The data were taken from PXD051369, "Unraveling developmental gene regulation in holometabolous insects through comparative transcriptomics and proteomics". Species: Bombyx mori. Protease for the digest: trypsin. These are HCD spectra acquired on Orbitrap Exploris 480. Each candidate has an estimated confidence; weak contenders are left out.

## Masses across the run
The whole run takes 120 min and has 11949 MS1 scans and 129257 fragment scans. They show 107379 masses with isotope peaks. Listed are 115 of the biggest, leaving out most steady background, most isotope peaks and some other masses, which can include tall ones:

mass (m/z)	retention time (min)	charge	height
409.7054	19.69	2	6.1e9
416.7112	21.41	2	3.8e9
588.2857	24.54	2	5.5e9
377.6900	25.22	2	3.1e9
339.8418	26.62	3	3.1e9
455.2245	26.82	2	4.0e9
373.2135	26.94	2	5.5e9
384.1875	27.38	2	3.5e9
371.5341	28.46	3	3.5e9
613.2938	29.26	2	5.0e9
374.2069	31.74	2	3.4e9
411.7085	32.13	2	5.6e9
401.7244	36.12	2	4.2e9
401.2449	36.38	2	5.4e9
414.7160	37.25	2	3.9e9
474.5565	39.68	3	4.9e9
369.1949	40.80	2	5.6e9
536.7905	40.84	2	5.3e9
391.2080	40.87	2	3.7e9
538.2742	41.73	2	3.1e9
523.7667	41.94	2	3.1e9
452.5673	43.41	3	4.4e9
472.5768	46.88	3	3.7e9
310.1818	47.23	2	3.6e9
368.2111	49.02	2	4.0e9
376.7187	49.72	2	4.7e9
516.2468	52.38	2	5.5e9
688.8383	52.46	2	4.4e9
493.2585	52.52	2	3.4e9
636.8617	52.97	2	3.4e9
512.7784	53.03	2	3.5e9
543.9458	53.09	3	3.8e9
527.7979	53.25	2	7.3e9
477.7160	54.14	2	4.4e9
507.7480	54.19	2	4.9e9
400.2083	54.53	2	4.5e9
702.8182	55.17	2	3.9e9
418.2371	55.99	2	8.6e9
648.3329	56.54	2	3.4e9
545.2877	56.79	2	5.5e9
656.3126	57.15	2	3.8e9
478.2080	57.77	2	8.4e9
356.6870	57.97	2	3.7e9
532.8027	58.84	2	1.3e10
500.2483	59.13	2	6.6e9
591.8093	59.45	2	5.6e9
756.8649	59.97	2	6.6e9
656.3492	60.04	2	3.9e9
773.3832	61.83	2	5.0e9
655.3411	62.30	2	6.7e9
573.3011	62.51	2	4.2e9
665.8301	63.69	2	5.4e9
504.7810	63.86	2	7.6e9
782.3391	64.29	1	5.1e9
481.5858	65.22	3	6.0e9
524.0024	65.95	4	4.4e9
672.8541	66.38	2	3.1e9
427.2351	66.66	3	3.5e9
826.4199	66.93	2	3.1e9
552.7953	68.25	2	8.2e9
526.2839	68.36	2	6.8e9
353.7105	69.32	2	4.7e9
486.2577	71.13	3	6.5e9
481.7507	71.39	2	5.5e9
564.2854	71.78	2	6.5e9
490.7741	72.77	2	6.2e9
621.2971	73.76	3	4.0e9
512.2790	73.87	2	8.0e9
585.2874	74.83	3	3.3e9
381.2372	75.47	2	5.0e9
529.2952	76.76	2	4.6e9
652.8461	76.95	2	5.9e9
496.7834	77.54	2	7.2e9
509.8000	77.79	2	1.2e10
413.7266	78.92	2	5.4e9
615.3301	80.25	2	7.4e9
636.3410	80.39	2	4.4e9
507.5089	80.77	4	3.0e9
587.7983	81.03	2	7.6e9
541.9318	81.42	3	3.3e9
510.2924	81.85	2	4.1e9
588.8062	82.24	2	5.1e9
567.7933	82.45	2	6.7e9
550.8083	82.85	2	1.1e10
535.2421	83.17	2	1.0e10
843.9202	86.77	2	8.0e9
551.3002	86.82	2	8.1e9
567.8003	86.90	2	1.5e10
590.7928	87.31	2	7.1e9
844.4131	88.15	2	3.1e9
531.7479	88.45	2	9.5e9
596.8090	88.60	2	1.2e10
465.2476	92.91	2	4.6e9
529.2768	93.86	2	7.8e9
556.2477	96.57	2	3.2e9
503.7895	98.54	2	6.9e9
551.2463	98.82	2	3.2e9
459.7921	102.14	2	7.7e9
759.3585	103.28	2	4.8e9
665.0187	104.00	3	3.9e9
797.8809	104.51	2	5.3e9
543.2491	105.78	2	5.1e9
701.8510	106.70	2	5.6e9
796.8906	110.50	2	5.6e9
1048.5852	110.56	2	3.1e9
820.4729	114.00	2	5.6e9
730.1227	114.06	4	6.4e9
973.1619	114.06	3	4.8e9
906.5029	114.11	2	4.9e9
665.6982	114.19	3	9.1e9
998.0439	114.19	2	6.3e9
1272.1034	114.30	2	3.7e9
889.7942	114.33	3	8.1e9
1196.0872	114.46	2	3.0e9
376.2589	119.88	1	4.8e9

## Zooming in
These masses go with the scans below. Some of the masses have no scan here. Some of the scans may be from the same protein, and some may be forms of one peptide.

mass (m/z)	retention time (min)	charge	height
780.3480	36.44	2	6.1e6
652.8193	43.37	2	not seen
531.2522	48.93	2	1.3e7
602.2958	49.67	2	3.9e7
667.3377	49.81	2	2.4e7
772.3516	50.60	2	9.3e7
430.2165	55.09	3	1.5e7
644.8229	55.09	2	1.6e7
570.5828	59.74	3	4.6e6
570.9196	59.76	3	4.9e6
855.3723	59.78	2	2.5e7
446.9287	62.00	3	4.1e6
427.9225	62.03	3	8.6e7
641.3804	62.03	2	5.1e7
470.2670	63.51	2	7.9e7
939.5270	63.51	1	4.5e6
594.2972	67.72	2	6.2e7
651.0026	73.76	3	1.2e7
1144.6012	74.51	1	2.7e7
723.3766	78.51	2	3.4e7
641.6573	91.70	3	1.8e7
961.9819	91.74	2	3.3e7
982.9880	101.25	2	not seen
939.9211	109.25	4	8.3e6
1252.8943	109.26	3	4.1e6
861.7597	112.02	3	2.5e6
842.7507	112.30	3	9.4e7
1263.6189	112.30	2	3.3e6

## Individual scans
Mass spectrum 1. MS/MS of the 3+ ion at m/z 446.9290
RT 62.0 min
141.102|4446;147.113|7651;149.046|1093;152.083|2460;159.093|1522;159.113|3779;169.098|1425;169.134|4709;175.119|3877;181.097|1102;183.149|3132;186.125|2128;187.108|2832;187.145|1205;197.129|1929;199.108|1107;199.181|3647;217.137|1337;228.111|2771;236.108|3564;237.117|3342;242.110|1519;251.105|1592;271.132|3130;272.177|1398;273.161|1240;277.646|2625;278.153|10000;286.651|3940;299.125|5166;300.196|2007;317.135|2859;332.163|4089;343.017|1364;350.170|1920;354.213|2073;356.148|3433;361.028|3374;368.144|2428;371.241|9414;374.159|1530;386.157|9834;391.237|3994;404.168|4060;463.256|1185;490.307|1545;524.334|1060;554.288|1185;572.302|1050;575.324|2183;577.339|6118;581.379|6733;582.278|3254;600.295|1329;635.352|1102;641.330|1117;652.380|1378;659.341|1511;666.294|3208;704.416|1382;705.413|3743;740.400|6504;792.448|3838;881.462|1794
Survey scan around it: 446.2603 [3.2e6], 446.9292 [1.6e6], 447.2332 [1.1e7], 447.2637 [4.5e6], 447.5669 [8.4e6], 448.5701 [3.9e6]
ID: TLK[+57.0215]GDSVPIPVR, 0.30
Matched peaks: 175.119: y1 | 186.125: y3++ | 187.145: a2 | 197.129: b2-H2O | 277.646: b5-H2O++ | 286.651: b5++ | 354.213: y3-NH3 | 371.241: y3 | 554.288: b5-H2O | 572.302: b5 | 581.379: y5 | 641.330: b6-H2O | 659.341: b6 | 740.400: b7-H2O

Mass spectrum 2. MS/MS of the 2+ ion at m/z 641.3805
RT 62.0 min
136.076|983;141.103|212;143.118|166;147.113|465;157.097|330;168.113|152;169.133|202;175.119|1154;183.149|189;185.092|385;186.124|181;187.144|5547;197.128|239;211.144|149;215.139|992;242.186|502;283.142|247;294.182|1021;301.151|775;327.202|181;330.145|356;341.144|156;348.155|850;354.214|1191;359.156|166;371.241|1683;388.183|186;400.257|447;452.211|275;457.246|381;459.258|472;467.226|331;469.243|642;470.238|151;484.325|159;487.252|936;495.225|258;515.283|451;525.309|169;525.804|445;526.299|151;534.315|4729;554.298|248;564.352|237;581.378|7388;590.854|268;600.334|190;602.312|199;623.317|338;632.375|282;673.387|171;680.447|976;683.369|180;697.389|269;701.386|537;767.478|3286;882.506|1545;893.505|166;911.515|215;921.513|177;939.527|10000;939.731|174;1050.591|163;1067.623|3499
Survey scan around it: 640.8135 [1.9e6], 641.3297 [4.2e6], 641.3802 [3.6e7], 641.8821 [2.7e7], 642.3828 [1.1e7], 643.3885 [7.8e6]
ID: TLKGDSVPIPVR, 0.99
Matched peaks: 175.119: y1 | 183.149: int(PI-CO) | 186.124: int(KG) | 187.144: a2 | 197.128: b2-H2O | 211.144: int(PI) | 215.139: b2 | 242.186: int(LK) | 301.151: int(KGD) | 354.214: y3-NH3 | 359.156: int(GDSV) | 371.241: y3 | 388.183: int(KGDS) | 400.257: b4 | 484.325: y4 | 515.283: b5 | 525.309: y10-H2O++ | 525.804: y10-NH3++ | 534.315: y10++ | 564.352: y5-NH3 | 581.378: y5 | 590.854: y11++ | 602.312: b6 | 632.375: p-H2O++ | 673.387: a7 | 680.447: y6 | 683.369: b7-H2O | 701.386: b7 | 767.478: y7 | 882.506: y8 | 893.505: b9-H2O | 911.515: b9 | 921.513: y9-H2O | 939.527: y9 | 1050.591: y10-NH3 | 1067.623: y10

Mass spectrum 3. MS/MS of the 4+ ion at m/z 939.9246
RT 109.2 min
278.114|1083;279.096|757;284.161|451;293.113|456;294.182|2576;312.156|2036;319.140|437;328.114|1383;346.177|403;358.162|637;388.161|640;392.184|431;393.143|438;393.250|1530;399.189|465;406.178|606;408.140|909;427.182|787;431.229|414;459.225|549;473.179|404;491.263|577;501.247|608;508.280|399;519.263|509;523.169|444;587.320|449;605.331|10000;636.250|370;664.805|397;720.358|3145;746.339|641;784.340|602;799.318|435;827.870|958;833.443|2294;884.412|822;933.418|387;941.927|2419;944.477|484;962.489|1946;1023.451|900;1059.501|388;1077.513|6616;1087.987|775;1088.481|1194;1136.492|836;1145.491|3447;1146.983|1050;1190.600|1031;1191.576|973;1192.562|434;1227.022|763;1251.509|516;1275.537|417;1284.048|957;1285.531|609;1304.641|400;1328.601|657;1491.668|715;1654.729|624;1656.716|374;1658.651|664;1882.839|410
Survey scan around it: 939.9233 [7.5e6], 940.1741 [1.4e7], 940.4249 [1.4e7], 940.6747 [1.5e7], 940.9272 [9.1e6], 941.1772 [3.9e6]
ID: GFNSLLGSHYDHYYLDYEDYNIDEIDPDVFK, 0.99
Matched peaks: 278.114: int(YN) | 279.096: int(YD) | 293.113: int(YE) | 294.182: y2 | 312.156: int(PDV) | 319.140: b3 | 328.114: int(DPD) | 358.162: int(IDE) | 388.161: b4-H2O | 392.184: int(YLD) | 393.143: int(DYN) | 393.250: y3 | 406.178: b4 | 408.140: int(DYE) | 427.182: int(DPDV) | 459.225: int(PDVF) | 491.263: a5 | 501.247: b5-H2O | 508.280: y4 | 519.263: b5 | 523.169: int(DYED) | 587.320: y5-H2O | 605.331: y5 | 664.805: b12++ | 720.358: y6 | 746.339: b13++ | 827.870: b14++ | 833.443: y7 | 884.412: b15++ | 933.418: b16-NH3++ | 941.927: b16++ | 944.477: y8-H2O | 962.489: y8 | 1023.451: b17++ | 1059.501: b10-NH3 | 1077.513: y9 | 1087.987: b18++ | 1088.481: b18++ isotope | 1136.492: b19-H2O++ | 1145.491: b19++ | 1190.600: y10 | 1227.022: b20++ | 1275.537: b21-NH3++ | 1284.048: b21++ | 1304.641: y11 | 1328.601: b12 | 1491.668: b13 | 1654.729: b14 | 1882.839: b16

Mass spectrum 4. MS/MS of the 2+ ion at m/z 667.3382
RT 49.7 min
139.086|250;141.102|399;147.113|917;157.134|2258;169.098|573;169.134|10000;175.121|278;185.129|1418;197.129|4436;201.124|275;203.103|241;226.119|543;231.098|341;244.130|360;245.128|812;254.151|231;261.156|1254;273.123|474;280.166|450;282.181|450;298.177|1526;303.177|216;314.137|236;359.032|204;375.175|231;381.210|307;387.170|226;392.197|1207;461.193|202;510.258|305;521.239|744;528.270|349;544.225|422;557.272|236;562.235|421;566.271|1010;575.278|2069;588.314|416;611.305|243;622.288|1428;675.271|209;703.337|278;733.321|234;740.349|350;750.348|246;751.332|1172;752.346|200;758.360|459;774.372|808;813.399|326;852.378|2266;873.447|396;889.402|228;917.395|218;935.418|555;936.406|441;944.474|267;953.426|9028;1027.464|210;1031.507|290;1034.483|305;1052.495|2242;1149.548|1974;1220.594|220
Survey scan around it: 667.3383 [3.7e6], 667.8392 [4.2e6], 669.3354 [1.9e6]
ID: IAPVTTETEMNK, 0.99
Matched peaks: 141.102: int(AP-CO) | 147.113: y1 | 157.134: a2 | 169.098: int(AP) | 169.134: int(PV-CO) | 185.129: b2 | 197.129: int(PV) | 201.124: int(VT) | 203.103: int(TT) | 231.098: int(TE) | 244.130: y2-NH3 | 261.156: y2 | 280.166: int(PVT-H2O) | 282.181: b3 | 298.177: int(PVT) | 392.197: y3 | 521.239: y4 | 528.270: int(PVTTE) | 566.271: y10-H2O++ | 575.278: y10++ | 622.288: y5 | 733.321: y6-H2O | 751.332: y6 | 852.378: y7 | 935.418: y8-H2O | 936.406: y8-NH3 | 953.426: y8 | 1034.483: y9-H2O | 1052.495: y9 | 1149.548: y10 | 1220.594: y11

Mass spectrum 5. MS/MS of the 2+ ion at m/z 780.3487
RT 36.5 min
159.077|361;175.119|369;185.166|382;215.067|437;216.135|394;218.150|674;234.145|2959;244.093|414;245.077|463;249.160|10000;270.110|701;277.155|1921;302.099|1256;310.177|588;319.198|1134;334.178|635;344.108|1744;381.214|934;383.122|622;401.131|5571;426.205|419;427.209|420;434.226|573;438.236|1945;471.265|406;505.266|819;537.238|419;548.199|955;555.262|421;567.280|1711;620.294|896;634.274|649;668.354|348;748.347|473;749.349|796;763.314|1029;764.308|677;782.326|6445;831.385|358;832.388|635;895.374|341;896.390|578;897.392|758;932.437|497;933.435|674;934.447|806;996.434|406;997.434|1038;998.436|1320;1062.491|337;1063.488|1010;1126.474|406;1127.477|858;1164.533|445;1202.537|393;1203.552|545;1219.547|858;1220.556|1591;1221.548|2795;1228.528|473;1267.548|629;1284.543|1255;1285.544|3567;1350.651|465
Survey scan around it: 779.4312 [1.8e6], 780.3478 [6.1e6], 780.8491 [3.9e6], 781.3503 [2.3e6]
ID: YIGTETM[+15.9949]QDADTAK, 0.99
Matched peaks: 218.150: y2 | 249.160: a2 | 277.155: b2 | 302.099: int(DAD) | 319.198: y3 | 334.178: b3 | 434.226: y4 | 505.266: y5 | 620.294: y6 | 748.347: y7 | 831.385: y8-CH4SO | 895.374: y8 | 932.437: y9-CH4SO | 996.434: y9 | 1126.474: b10 | 1219.547: y12-CH4SO

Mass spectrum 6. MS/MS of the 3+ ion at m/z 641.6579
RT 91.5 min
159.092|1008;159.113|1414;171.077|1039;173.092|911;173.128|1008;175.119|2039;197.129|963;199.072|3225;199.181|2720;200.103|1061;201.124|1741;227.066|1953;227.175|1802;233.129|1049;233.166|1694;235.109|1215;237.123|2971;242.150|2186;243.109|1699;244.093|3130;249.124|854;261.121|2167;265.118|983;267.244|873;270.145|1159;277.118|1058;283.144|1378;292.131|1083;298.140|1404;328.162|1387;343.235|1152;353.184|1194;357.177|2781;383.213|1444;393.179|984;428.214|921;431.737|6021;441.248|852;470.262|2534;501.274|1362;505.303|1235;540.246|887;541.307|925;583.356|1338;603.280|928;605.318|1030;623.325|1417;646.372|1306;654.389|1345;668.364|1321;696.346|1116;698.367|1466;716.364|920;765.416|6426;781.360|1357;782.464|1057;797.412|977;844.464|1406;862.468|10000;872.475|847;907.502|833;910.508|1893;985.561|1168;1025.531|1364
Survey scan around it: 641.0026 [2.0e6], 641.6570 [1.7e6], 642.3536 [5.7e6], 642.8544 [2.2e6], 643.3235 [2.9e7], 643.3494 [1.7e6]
ID: TYQFTSAVYPPYGTSIK, 0.99
Matched peaks: 237.123: a2 | 265.118: b2 | 383.213: y7++ | 393.179: b3 | 431.737: y8++ | 505.303: y5 | 540.246: b4 | 603.280: int(PPYGTS) | 668.364: y6 | 765.416: y7 | 781.360: b7-H2O | 844.464: y8-H2O | 862.468: y8 | 1025.531: y9

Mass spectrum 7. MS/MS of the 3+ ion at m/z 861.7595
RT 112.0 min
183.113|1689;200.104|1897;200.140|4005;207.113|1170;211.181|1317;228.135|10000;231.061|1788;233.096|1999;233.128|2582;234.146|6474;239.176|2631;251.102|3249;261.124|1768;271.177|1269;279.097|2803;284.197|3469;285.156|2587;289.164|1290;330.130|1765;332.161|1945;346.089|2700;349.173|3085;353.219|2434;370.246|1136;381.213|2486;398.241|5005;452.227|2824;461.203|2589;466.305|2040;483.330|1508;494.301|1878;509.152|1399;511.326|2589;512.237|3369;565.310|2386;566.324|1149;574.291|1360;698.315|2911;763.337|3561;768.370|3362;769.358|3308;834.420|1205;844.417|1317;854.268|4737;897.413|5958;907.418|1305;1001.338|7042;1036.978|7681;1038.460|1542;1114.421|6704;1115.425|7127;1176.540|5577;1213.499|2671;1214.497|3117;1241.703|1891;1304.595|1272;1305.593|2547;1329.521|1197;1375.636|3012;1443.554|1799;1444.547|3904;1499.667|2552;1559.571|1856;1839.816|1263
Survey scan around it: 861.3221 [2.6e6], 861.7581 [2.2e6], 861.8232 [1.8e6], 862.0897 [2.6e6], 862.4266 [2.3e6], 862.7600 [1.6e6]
ID: GLLNIPYAELH[+57.0215]EPFYAWYDSK, 0.85
Matched peaks: 234.146: y2 | 284.197: b3 | 332.161: int(PYA) | 349.173: y3 | 370.246: a4 | 381.213: b4-NH3 | 398.241: b4 | 461.203: int(PYAE) | 483.330: a5 | 494.301: b5-NH3 | 511.326: b5 | 512.237: y4 | 574.291: int(PYAEL) | 698.315: y5 | 768.370: int(PYAELH[+57.0215]) | 769.358: y6 | 1036.978: y16++ | 1176.540: y9 | 1305.593: y10 | 1499.667: y11

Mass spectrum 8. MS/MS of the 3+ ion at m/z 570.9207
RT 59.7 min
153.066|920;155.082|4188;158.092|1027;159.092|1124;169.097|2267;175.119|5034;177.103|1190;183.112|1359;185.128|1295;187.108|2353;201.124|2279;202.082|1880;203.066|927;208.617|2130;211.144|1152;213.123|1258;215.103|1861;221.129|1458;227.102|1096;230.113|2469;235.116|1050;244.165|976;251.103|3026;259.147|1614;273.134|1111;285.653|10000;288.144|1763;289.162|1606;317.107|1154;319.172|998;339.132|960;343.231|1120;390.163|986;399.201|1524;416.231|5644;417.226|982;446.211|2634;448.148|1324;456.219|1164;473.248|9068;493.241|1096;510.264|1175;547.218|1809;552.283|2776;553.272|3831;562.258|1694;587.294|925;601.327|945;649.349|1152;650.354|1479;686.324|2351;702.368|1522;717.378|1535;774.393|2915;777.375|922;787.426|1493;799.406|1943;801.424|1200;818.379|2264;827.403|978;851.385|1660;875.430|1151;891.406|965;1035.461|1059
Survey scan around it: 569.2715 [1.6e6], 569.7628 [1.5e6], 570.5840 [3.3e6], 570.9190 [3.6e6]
ID: VDSNMQC[+57.0215]TGFPGPGSR with an M+1 precursor, 0.99
Matched peaks: 155.082: int(PG) | 158.092: y1-NH3 | 175.119: y1 | 187.108: a2 | 202.082: int(SN) | 203.066: int(DS) | 208.617: y4++ | 215.103: b2 | 285.653: y6++ | 317.107: int(DSN) | 319.172: y3 | 399.201: y4-NH3 | 416.231: y4 | 448.148: int(DSNM) | 456.219: y5-NH3 | 473.248: y5 | 547.218: b5 | 552.283: y6-H2O | 553.272: y6-NH3 | 717.378: y7 | 774.393: y8 | 875.430: y9 | 1035.461: y10

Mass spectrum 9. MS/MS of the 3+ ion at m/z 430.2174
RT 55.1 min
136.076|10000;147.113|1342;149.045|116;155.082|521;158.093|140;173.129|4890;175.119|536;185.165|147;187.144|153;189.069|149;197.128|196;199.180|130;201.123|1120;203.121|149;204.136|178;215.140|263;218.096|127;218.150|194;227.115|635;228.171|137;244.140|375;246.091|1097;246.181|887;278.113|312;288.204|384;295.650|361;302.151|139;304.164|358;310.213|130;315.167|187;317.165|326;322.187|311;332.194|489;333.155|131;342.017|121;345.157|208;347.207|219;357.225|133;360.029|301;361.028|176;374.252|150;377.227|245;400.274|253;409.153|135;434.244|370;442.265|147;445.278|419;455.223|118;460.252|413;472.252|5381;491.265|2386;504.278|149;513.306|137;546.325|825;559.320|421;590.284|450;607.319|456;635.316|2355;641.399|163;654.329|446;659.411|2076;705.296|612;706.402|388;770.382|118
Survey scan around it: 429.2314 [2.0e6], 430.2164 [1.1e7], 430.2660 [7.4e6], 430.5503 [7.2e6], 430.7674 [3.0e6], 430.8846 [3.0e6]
ID: SRIDYYGGMVK, 0.99
Matched peaks: 136.076: imm(Y) | 147.113: y1 | 189.069: int(GM) | 227.115: b2-NH3 | 228.171: y2-H2O | 244.140: b2 | 246.091: int(GGM) | 246.181: y2 | 278.113: int(YGG) | 345.157: int(GGMV) | 357.225: b3 | 409.153: int(YGGM) | 434.244: y4 | 455.223: b4-NH3 | 472.252: b4 | 491.265: y5 | 607.319: a5 | 635.316: b5 | 654.329: y6
Likely also present: TVLTLNAK, 2+, precursor 430.27. Ions: 201.123: b2 | 218.150: y2 | 332.194: y3 | 445.278: y4 | 546.325: y5 | 659.411: y6

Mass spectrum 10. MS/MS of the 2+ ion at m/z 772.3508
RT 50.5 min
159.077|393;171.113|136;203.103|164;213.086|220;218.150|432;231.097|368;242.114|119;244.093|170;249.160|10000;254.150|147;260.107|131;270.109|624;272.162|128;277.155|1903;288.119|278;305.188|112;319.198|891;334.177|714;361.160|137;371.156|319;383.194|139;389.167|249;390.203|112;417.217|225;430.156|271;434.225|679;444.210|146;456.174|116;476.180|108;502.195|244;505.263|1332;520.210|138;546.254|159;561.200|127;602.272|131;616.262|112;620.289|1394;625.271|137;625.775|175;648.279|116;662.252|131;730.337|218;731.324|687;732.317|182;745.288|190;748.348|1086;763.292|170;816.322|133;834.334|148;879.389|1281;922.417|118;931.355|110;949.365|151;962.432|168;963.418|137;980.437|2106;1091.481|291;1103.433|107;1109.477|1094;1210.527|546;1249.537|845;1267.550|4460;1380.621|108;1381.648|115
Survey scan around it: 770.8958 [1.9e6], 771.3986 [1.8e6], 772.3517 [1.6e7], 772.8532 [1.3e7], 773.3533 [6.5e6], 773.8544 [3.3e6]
Against scan 5, the neutral mass is about 16.00 Da lighter. The peaks in common include that scan's b2, b3, y2, y3, y4, y5, y6 and y7. Shifted by that mass: that scan's y8 to 879.389, y9 to 980.437.
ID: YIGTETMQDADTAK, 0.99
Matched peaks: 159.077: int(GT) | 171.113: int(IG) | 203.103: int(TE-CO) | 213.086: int(TE-H2O) | 218.150: y2 | 231.097: int(TE) | 244.093: int(QD) | 249.160: a2 | 254.150: int(IGT-H2O) | 260.107: int(MQ) | 270.109: int(GTE-H2O) | 272.162: int(IGT) | 277.155: b2 | 288.119: int(GTE) | 319.198: y3 | 334.177: b3 | 389.167: int(GTET) | 417.217: b4-H2O | 430.156: int(QDAD) | 434.225: y4 | 476.180: int(TMQD) | 505.263: y5 | 546.254: b5-H2O | 620.289: y6 | 625.271: y12-H2O++ | 625.775: y12-H2O++ isotope | 730.337: y7-H2O | 731.324: y7-NH3 | 748.348: y7 | 879.389: y8 | 962.432: y9-H2O | 963.418: y9-NH3 | 980.437: y9 | 1109.477: y10 | 1210.527: y11 | 1249.537: y12-H2O | 1267.550: y12 | 1380.621: y13

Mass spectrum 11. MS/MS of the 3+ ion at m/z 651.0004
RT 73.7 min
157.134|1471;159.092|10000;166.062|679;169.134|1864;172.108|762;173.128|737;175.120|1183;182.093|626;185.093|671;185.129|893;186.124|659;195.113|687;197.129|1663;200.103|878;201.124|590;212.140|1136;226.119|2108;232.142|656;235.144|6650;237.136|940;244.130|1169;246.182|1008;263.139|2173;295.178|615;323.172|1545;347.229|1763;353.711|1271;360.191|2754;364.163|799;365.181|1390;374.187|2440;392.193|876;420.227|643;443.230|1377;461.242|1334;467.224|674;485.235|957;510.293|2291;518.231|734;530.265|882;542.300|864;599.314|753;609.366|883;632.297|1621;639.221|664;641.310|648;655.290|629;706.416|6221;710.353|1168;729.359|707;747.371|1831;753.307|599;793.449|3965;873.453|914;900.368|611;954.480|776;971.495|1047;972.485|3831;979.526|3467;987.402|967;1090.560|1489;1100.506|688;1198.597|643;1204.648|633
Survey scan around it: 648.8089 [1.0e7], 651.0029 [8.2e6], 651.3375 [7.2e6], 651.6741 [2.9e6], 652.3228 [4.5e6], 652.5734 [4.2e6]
ID: YVDKGSPPQWSPVYTVK, 0.90
Matched peaks: 159.092: imm(W) | 169.134: int(PV-CO) | 173.128: int(TV-CO) | 185.093: int(SP) | 186.124: int(KG) | 195.113: int(PP) | 197.129: int(PV) | 201.124: int(TV) | 226.119: int(PQ) | 235.144: a2 | 244.130: int(DK) | 246.182: y2 | 263.139: b2 | 323.172: int(PPQ) | 347.229: y3 | 353.711: y6++ | 360.191: int(PVY) | 365.181: b7-H2O++ | 374.187: b7++ | 461.242: int(PVYT) | 510.293: y4 | 609.366: y5 | 632.297: b6-H2O | 706.416: y6 | 729.359: b7-H2O | 747.371: b7 | 793.449: y7 | 954.480: b9-H2O | 972.485: b9 | 979.526: y8 | 1090.560: y9-NH3 | 1204.648: y10

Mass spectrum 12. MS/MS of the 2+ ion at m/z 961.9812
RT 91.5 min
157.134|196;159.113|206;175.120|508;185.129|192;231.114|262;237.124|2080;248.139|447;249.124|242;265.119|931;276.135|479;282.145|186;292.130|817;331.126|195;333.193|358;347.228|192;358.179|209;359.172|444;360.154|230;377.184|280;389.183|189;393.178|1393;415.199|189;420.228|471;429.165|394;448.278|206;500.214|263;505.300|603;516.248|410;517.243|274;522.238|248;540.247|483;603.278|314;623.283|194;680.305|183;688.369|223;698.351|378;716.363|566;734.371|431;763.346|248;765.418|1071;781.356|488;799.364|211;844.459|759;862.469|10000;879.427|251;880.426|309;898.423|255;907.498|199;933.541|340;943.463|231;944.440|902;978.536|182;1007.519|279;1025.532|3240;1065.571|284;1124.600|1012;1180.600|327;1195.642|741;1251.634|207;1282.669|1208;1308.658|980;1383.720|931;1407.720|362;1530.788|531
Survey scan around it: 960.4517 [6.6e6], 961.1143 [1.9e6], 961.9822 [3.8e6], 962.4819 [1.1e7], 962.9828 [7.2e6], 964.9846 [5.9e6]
The same neutral mass as scan 6, in a different charge state and at about the same time. The peaks in common include scan 6's b2, b3, b4, y5, y7, y8 and y9.
ID: TYQFTSAVYPPYGTSIK, 0.99
Matched peaks: 231.114: int(FT-H2O) | 237.124: a2 | 248.139: int(QF-CO) | 249.124: int(FT) | 265.119: b2 | 276.135: int(QF) | 292.130: int(YQ) | 347.228: y3 | 358.179: int(YPP) | 359.172: int(QFT-H2O) | 377.184: int(QFT) | 393.178: b3 | 415.199: int(PPYG) | 448.278: y4 | 505.300: y5 | 516.248: int(PPYGT) | 522.238: b4-H2O | 540.247: b4 | 603.278: int(PPYGTS) | 623.283: b5-H2O | 765.418: y7 | 781.356: b7-H2O | 799.364: b7 | 844.459: y8-H2O | 862.469: y8 | 880.426: b8-H2O | 1007.519: y9-H2O | 1025.532: y9 | 1124.600: y10 | 1195.642: y11 | 1282.669: y12 | 1383.720: y13 | 1530.788: y14

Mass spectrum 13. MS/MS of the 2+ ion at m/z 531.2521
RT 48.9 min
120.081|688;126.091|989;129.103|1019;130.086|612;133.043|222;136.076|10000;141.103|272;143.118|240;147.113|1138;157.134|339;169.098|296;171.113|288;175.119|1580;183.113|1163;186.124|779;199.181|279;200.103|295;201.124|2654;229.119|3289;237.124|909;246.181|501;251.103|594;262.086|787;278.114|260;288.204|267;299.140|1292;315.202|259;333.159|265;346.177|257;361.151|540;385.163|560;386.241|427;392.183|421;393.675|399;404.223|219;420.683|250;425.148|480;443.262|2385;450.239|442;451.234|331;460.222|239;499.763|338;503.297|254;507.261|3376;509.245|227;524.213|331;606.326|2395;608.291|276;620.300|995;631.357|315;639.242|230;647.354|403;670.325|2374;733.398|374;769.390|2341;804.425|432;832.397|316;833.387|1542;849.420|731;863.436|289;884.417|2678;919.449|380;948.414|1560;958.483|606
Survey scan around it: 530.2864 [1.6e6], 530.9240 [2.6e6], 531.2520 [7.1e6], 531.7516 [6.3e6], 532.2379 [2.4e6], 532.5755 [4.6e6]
ID: IDYYGGM[+15.9949]VK, 0.99
Matched peaks: 129.103: y1-H2O | 130.086: y1-NH3 | 136.076: imm(Y) | 147.113: y1 | 201.124: a2 | 229.119: b2 | 246.181: y2 | 262.086: int(GGM[+15.9949]) | 278.114: int(YGG) | 386.241: y4-CH4SO | 392.183: b3 | 425.148: int(YGGM[+15.9949]) | 443.262: y5-CH4SO | 450.239: y4 | 507.261: y5 | 606.326: y6-CH4SO | 670.325: y6 | 769.390: y7-CH4SO | 833.387: y7 | 884.417: y8-CH4SO | 948.414: y8

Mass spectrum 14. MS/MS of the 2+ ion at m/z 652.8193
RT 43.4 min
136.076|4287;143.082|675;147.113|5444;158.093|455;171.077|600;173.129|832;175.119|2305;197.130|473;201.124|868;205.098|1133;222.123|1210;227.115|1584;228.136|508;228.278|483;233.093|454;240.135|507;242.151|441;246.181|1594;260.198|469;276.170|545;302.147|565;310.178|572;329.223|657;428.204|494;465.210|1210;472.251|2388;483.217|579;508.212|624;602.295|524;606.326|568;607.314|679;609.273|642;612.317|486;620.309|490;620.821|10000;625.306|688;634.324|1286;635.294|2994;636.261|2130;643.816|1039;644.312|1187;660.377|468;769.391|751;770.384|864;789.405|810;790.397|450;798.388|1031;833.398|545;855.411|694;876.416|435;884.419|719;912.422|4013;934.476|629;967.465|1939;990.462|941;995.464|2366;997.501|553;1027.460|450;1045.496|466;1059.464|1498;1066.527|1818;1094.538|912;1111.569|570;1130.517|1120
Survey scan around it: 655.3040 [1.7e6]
Relative to scan 9, the neutral mass is about 15.99 Da heavier. The peaks in common include that scan's b4, y1 and y2.
ID: SRIDYYGGM[+15.9949]VK, 0.99
Matched peaks: 136.076: imm(Y) | 147.113: y1 | 227.115: b2-NH3 | 246.181: y2 | 329.223: a3 | 428.204: b7++ | 472.251: b4 | 606.326: y6-CH4SO | 620.821: p-CH4SO++ | 643.816: p-H2O++ | 644.312: p-NH3++ | 769.391: y7-CH4SO | 770.384: a6 | 798.388: b6 | 833.398: y7 | 855.411: b7 | 884.419: y8-CH4SO | 912.422: b8 | 995.464: b9-CH4SO | 997.501: y9-CH4SO | 1059.464: b9

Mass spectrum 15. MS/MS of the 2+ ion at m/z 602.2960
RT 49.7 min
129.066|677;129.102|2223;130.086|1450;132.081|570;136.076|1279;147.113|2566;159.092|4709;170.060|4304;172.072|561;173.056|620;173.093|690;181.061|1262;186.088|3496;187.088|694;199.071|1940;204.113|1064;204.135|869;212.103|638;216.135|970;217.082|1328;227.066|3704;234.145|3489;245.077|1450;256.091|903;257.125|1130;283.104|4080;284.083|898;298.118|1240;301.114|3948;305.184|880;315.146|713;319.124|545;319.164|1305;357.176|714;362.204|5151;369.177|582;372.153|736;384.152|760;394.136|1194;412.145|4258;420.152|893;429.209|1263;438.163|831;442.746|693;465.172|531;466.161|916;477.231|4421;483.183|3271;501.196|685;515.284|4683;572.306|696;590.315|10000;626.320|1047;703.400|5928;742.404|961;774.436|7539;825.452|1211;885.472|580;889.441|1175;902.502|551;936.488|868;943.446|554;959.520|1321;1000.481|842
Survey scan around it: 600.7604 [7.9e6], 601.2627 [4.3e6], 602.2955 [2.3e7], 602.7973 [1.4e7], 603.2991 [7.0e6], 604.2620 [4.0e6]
ID: WQM[+15.9949]VQPVGDK, 0.99
Matched peaks: 129.102: y1-H2O | 130.086: y1-NH3 | 147.113: y1 | 159.092: imm(W) | 298.118: b2-NH3 | 315.146: b2 | 319.164: y3 | 515.284: y5 | 626.320: y6-NH3 | 742.404: y7 | 825.452: y8-CH4SO | 889.441: y8 | 1000.481: y9-NH3

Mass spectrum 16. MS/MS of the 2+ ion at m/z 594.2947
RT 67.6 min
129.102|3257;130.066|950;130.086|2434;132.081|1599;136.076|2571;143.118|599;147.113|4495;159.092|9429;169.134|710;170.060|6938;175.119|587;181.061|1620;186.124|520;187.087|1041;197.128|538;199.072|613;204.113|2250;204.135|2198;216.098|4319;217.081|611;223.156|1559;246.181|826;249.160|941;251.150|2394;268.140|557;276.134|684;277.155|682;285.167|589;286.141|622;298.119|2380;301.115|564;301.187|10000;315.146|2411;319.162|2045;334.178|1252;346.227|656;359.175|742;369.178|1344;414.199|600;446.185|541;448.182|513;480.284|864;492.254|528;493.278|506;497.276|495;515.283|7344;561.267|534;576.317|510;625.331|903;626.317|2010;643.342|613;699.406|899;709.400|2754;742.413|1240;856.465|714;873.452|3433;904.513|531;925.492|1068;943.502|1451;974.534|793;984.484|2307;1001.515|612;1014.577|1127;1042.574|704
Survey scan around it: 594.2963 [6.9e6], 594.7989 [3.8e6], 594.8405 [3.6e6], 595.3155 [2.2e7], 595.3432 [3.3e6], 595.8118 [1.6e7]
Compared with scan 15, the neutral mass is about 16.00 Da lighter. Recurring here: that scan's b2, y1, y3, y5 and y7. Shifted by that mass: scan 15's y8 to 873.452.
ID: WQMVQPVGDK, 0.90
Matched peaks: 129.102: y1-H2O | 130.086: y1-NH3 | 147.113: y1 | 159.092: imm(W) | 298.119: b2-NH3 | 315.146: b2 | 319.162: y3 | 359.175: int(QMV) | 369.178: int(PVGD) | 446.185: b3 | 492.254: y9-H2O++ | 497.276: y5-H2O | 515.283: y5 | 625.331: y6-H2O | 626.317: y6-NH3 | 643.342: y6 | 742.413: y7 | 873.452: y8 | 984.484: y9-NH3 | 1001.515: y9

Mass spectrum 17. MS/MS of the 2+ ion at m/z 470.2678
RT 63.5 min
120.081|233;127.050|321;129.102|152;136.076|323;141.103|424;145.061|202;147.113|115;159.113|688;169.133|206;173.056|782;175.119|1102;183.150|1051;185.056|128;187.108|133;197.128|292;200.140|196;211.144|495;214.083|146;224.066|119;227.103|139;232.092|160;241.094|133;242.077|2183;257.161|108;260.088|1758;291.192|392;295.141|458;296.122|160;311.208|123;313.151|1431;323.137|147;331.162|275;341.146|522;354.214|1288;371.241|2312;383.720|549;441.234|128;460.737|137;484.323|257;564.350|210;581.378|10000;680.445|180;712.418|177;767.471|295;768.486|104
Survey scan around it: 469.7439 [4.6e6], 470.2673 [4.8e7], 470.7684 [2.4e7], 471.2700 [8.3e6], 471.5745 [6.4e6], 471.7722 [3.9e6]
Relative to scan 2, this peptide measures about 342.23 Da lighter. The peaks in common include that scan's y1, y3, y4, y5, y6 and y7. Shifted by that mass: scan 2's b5 to 173.056 (b2 here), b6 to 260.088 (b3 here).
ID: GDSVPIPVR, 0.99
Matched peaks: 145.061: a2 | 159.113: int(SV-CO) | 169.133: int(VP-CO) | 173.056: b2 | 175.119: y1 | 183.150: int(PI-CO) | 187.108: int(SV) | 197.128: int(VP) | 211.144: int(PI) | 232.092: a3 | 242.077: b3-H2O | 257.161: y2-NH3 | 260.088: b3 | 291.192: y5++ | 341.146: b4-H2O | 354.214: y3-NH3 | 371.241: y3 | 484.323: y4 | 564.350: y5-NH3 | 581.378: y5 | 680.445: y6 | 767.471: y7

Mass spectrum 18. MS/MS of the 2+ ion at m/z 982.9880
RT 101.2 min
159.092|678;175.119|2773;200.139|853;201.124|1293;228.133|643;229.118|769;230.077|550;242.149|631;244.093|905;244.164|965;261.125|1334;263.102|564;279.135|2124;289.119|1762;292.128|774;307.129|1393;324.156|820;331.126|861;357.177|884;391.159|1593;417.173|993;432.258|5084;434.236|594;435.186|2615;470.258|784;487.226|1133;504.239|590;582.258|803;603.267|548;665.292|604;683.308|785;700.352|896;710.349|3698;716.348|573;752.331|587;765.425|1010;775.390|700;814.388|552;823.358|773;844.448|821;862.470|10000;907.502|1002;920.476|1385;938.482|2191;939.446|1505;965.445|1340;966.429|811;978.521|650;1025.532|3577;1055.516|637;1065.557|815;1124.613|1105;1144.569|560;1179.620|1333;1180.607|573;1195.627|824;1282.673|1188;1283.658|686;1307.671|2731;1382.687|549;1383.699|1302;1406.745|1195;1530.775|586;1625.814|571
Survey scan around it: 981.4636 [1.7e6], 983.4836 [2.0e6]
Compared with scan 6, this peptide measures about 42.01 Da heavier. Shared peaks include scan 6's y7, y8 and y9. Shifted by that mass: scan 6's b2 to 307.129, b3 to 435.186, b4 to 582.258.
ID: [+42.0106]-TYQFTSAVYPPYGTSIK, 0.85
Matched peaks: 279.135: a2 | 289.119: b2-H2O | 307.129: b2 | 417.173: b3-H2O | 435.186: b3 | 582.258: b4 | 665.292: b5-H2O | 683.308: b5 | 752.331: b6-H2O | 765.425: y7 | 823.358: b7-H2O | 844.448: y8-H2O | 862.470: y8 | 1025.532: y9 | 1124.613: y10 | 1195.627: y11 | 1282.673: y12 | 1383.699: y13 | 1530.775: y14

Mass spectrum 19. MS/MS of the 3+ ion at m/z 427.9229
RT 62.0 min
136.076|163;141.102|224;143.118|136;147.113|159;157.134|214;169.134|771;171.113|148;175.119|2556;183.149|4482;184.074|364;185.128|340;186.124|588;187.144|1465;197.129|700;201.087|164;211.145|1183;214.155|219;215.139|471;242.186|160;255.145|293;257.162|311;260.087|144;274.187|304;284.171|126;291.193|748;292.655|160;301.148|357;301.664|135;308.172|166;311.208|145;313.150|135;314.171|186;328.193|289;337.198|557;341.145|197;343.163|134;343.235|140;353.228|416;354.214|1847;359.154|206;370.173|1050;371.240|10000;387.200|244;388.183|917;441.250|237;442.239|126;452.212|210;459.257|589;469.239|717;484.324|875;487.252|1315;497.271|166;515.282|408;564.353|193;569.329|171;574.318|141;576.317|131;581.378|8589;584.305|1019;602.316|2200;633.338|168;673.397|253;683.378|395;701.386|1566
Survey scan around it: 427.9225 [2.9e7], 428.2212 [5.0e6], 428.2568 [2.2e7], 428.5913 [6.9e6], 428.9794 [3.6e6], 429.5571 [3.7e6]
The same neutral mass as scan 2, at another charge and at about the same time. The peaks in common include scan 2's b2, b5, b6, b7, y1, y3, y4 and y5.
ID: TLKGDSVPIPVR, 0.99
Matched peaks: 175.119: y1 | 183.149: int(PI-CO) | 186.124: y3++ | 187.144: a2 | 197.129: b2-H2O | 211.145: int(PI) | 215.139: b2 | 242.186: int(LK) | 257.162: y2-NH3 | 260.087: int(GDS) | 274.187: y2 | 291.193: y5++ | 292.655: b6-H2O++ | 301.148: int(KGD) | 301.664: b6++ | 343.235: b3 | 353.228: y3-H2O | 354.214: y3-NH3 | 359.154: int(GDSV) | 371.240: y3 | 388.183: int(KGDS) | 484.324: y4 | 497.271: b5-H2O | 515.282: b5 | 564.353: y5-NH3 | 574.318: a6 | 581.378: y5 | 584.305: b6-H2O | 602.316: b6 | 683.378: b7-H2O | 701.386: b7

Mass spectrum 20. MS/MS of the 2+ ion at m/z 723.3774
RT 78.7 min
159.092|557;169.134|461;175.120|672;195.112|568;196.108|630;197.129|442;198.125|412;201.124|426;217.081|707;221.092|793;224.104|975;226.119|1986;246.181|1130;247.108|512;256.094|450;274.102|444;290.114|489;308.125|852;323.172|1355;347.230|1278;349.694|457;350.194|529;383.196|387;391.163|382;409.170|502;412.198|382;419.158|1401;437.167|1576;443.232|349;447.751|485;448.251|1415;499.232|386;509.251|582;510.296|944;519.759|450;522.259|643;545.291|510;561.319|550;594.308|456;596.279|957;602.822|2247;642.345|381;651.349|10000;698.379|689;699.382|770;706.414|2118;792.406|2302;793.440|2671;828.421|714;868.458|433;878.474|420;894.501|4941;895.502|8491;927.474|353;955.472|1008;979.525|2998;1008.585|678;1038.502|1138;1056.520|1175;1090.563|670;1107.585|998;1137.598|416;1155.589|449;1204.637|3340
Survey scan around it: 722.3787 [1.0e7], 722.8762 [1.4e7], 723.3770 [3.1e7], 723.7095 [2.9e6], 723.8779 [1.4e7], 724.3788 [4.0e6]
Compared with scan 11, this peptide measures about 505.24 Da lighter. The peaks in common include that scan's y2, y3, y4, y6, y7, y8 and y10.
ID: GSPPQWSPVYTVK, 0.99
Matched peaks: 159.092: imm(W) | 169.134: int(PV-CO) | 195.112: int(PP) | 197.129: int(PV) | 198.125: int(PQ-CO) | 201.124: int(TV) | 224.104: b3-H2O | 226.119: int(PQ) | 246.181: y2 | 323.172: int(PPQ) | 347.230: y3 | 412.198: int(PQW) | 499.232: int(PQWS) | 509.251: int(PPQW) | 510.296: y4 | 545.291: y9-H2O++ | 594.308: y10-NH3++ | 596.279: int(PPQWS) | 602.822: y10++ | 642.345: y11-H2O++ | 651.349: y11++ | 706.414: y6 | 793.440: y7 | 979.525: y8 | 1090.563: y9-NH3 | 1107.585: y9 | 1204.637: y10
Likely also present: YGSEIPVHILC[+57.0215]R, 2+, precursor 722.38. Ions: 175.120: y1 | 221.092: b2 | 308.125: b3 | 437.167: b4 | 561.319: y4 | 698.379: y5 | 894.501: y7

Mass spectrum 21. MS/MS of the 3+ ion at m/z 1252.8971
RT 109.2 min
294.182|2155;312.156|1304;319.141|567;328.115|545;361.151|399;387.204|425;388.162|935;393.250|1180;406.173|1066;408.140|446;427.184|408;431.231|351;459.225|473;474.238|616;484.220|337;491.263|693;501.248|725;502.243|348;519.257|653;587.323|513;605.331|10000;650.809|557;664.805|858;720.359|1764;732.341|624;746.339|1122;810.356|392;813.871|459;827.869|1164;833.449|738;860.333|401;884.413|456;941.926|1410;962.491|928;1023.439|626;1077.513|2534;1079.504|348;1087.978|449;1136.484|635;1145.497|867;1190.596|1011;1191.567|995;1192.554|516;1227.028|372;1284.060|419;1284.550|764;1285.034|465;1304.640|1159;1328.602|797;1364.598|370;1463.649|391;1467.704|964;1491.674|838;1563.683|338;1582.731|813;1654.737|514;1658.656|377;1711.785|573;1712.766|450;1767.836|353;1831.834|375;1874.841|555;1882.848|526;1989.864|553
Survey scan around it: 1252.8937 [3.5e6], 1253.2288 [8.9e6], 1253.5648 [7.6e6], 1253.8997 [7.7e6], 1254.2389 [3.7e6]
The same neutral mass as scan 3, at another charge and at about the same time. Recurring here: scan 3's y3, y5, y6, y7, y8, y9, y10 and y11.
ID: GFNSLLGSHYDHYYLDYEDYNIDEIDPDVFK, 0.99
Matched peaks: 294.182: y2 | 312.156: int(PDV) | 319.141: b3 | 328.115: int(DPD) | 388.162: b4-H2O | 393.250: y3 | 406.173: b4 | 408.140: int(DYE) | 427.184: int(DPDV) | 459.225: int(PDVF) | 491.263: a5 | 501.248: b5-H2O | 519.257: b5 | 587.323: y5-H2O | 605.331: y5 | 664.805: b12++ | 720.359: y6 | 746.339: b13++ | 827.869: b14++ | 833.449: y7 | 884.413: b15++ | 941.926: b16++ | 962.491: y8 | 1077.513: y9 | 1087.978: b18++ | 1136.484: b19-H2O++ | 1145.497: b19++ | 1190.596: y10 | 1227.028: b20++ | 1304.640: y11 | 1328.602: b12 | 1467.704: y12 | 1491.674: b13 | 1582.731: y13 | 1654.737: b14 | 1711.785: y14 | 1874.841: y15 | 1882.848: b16 | 1989.864: y16

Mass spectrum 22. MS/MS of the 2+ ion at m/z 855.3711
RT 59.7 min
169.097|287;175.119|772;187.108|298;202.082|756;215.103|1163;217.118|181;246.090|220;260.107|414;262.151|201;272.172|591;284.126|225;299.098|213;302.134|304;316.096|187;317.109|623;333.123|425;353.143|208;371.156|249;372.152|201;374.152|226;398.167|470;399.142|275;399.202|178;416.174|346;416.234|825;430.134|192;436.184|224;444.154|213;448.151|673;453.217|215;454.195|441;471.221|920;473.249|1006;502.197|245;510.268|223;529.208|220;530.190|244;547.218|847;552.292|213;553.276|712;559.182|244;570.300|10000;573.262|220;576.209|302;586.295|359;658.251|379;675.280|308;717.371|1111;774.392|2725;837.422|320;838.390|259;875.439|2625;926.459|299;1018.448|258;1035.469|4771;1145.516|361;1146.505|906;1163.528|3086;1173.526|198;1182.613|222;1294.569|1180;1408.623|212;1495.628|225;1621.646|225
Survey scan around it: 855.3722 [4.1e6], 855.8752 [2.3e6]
ID: VDSNMQC[+57.0215]TGFPGPGSR, 0.99
Matched peaks: 175.119: y1 | 187.108: a2 | 202.082: int(SN) | 215.103: b2 | 246.090: int(NM) | 260.107: int(MQ) | 262.151: y2 | 284.126: b3-H2O | 299.098: int(DSN-H2O) | 302.134: b3 | 317.109: int(DSN) | 333.123: int(SNM) | 374.152: int(NMQ) | 398.167: b4-H2O | 399.202: y4-NH3 | 416.174: b4 | 448.151: int(DSNM) | 473.249: y5 | 529.208: b5-H2O | 530.190: b5-NH3 | 547.218: b5 | 552.292: y6-H2O | 553.276: y6-NH3 | 570.300: y6 | 573.262: y11-H2O++ | 658.251: b6-NH3 | 675.280: b6 | 717.371: y7 | 774.392: y8 | 875.439: y9 | 1018.448: y10-NH3 | 1035.469: y10 | 1145.516: y11-H2O | 1146.505: y11-NH3 | 1163.528: y11 | 1294.569: y12 | 1408.623: y13

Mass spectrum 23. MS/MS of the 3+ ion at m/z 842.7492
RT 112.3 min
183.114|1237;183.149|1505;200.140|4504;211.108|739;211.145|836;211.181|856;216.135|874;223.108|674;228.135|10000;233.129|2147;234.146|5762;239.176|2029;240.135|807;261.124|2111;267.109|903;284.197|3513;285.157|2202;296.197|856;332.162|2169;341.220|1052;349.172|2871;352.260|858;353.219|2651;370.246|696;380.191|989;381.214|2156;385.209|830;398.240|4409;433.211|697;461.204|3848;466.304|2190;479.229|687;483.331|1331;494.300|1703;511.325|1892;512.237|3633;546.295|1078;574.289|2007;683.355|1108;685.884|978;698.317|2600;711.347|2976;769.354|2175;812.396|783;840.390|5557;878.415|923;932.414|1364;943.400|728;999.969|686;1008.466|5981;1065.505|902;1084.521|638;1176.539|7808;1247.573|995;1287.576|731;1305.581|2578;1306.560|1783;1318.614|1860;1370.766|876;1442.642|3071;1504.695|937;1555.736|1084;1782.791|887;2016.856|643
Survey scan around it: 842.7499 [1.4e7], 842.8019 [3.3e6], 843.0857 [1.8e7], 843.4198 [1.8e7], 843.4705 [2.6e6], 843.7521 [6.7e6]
Relative to scan 7, the neutral mass is about 57.03 Da lighter. Shared peaks include that scan's b5, y2, y3, y4, y5, y6, y9 and y10. Moved by the same mass, divided by the ion's charge: scan 7's y11 to 1442.642, y16++ to 1008.466.
ID: GLLNIPYAELHEPFYAWYDSK, 0.99
Matched peaks: 183.149: int(IP-CO) | 200.140: int(LN-CO) | 211.145: int(IP) | 216.135: y2-H2O | 228.135: int(LN) | 233.129: int(PY-CO) | 234.146: y2 | 261.124: int(PY) | 267.109: int(HE) | 284.197: b3 | 332.162: int(PYA) | 341.220: int(LLN) | 349.172: y3 | 370.246: a4 | 380.191: int(ELH) | 381.214: b4-NH3 | 398.240: b4 | 461.204: int(PYAE) | 479.229: int(PFYA) | 483.331: a5 | 494.300: b5-NH3 | 511.325: b5 | 512.237: y4 | 574.289: int(PYAEL) | 698.317: y5 | 711.347: int(PYAELH) | 769.354: y6 | 878.415: y14++ | 932.414: y7 | 1008.466: y16++ | 1176.539: y9 | 1287.576: y10-H2O | 1305.581: y10 | 1442.642: y11 | 1555.736: y12

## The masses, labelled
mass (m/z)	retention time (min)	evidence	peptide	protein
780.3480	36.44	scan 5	YIGTETM[+15.9949]QDADTAK	Counting factor associated protein D (A0A8R2HQW9)
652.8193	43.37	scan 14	SRIDYYGGM[+15.9949]VK	Counting factor associated protein D (A0A8R2HQW9)
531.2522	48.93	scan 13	IDYYGGM[+15.9949]VK	Counting factor associated protein D (A0A8R2HQW9)
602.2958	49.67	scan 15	WQM[+15.9949]VQPVGDK	Counting factor associated protein D (A0A8R2HQW9)
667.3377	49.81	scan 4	IAPVTTETEMNK	Counting factor associated protein D (A0A8R2HQW9)
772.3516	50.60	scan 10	YIGTETMQDADTAK	Counting factor associated protein D (A0A8R2HQW9)
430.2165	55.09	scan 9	SRIDYYGGMVK	Counting factor associated protein D (A0A8R2HQW9)
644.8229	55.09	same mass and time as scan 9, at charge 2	SRIDYYGGMVK	Counting factor associated protein D (A0A8R2HQW9)
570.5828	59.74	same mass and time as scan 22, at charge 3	VDSNMQC[+57.0215]TGFPGPGSR	Counting factor associated protein D (A0A8R2HQW9)
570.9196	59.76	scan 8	VDSNMQC[+57.0215]TGFPGPGSR with an M+1 precursor	Counting factor associated protein D (A0A8R2HQW9)
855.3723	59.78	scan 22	VDSNMQC[+57.0215]TGFPGPGSR	Counting factor associated protein D (A0A8R2HQW9)
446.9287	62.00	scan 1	TLK[+57.0215]GDSVPIPVR (only a guess)	Counting factor associated protein D (A0A8R2HQW9), if the peptide is right
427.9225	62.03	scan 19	TLKGDSVPIPVR	Counting factor associated protein D (A0A8R2HQW9)
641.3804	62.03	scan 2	TLKGDSVPIPVR	Counting factor associated protein D (A0A8R2HQW9)
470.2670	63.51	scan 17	GDSVPIPVR	Counting factor associated protein D (A0A8R2HQW9)
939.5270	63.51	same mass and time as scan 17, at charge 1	GDSVPIPVR	Counting factor associated protein D (A0A8R2HQW9)
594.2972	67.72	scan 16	WQMVQPVGDK	Counting factor associated protein D (A0A8R2HQW9)
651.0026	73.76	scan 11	YVDKGSPPQWSPVYTVK	Counting factor associated protein D (A0A8R2HQW9)
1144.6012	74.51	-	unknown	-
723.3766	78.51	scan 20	GSPPQWSPVYTVK	Counting factor associated protein D (A0A8R2HQW9)
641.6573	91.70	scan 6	TYQFTSAVYPPYGTSIK	Counting factor associated protein D (A0A8R2HQW9)
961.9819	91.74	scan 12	TYQFTSAVYPPYGTSIK	Counting factor associated protein D (A0A8R2HQW9)
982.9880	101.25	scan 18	[+42.0106]-TYQFTSAVYPPYGTSIK	Counting factor associated protein D (A0A8R2HQW9)
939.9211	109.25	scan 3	GFNSLLGSHYDHYYLDYEDYNIDEIDPDVFK	Counting factor associated protein D (A0A8R2HQW9)
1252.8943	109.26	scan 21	GFNSLLGSHYDHYYLDYEDYNIDEIDPDVFK	Counting factor associated protein D (A0A8R2HQW9)
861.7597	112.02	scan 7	GLLNIPYAELH[+57.0215]EPFYAWYDSK	Counting factor associated protein D (A0A8R2HQW9)
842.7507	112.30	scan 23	GLLNIPYAELHEPFYAWYDSK	Counting factor associated protein D (A0A8R2HQW9)
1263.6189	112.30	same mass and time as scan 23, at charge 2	GLLNIPYAELHEPFYAWYDSK	Counting factor associated protein D (A0A8R2HQW9)

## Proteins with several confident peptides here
- Scans 2, 3, 4, 5, 6, 7, 8, 9, 10, 11, 12, 13, 14, 15, 16, 17, 18, 19, 20, 21, 22 and 23: 13 peptides of Counting factor associated protein D (A0A8R2HQW9). These scans cover residues 34-71, 75-114, 142-165, 178-189 and 194-240 of its 570 residues. Scan 1 may belong here too.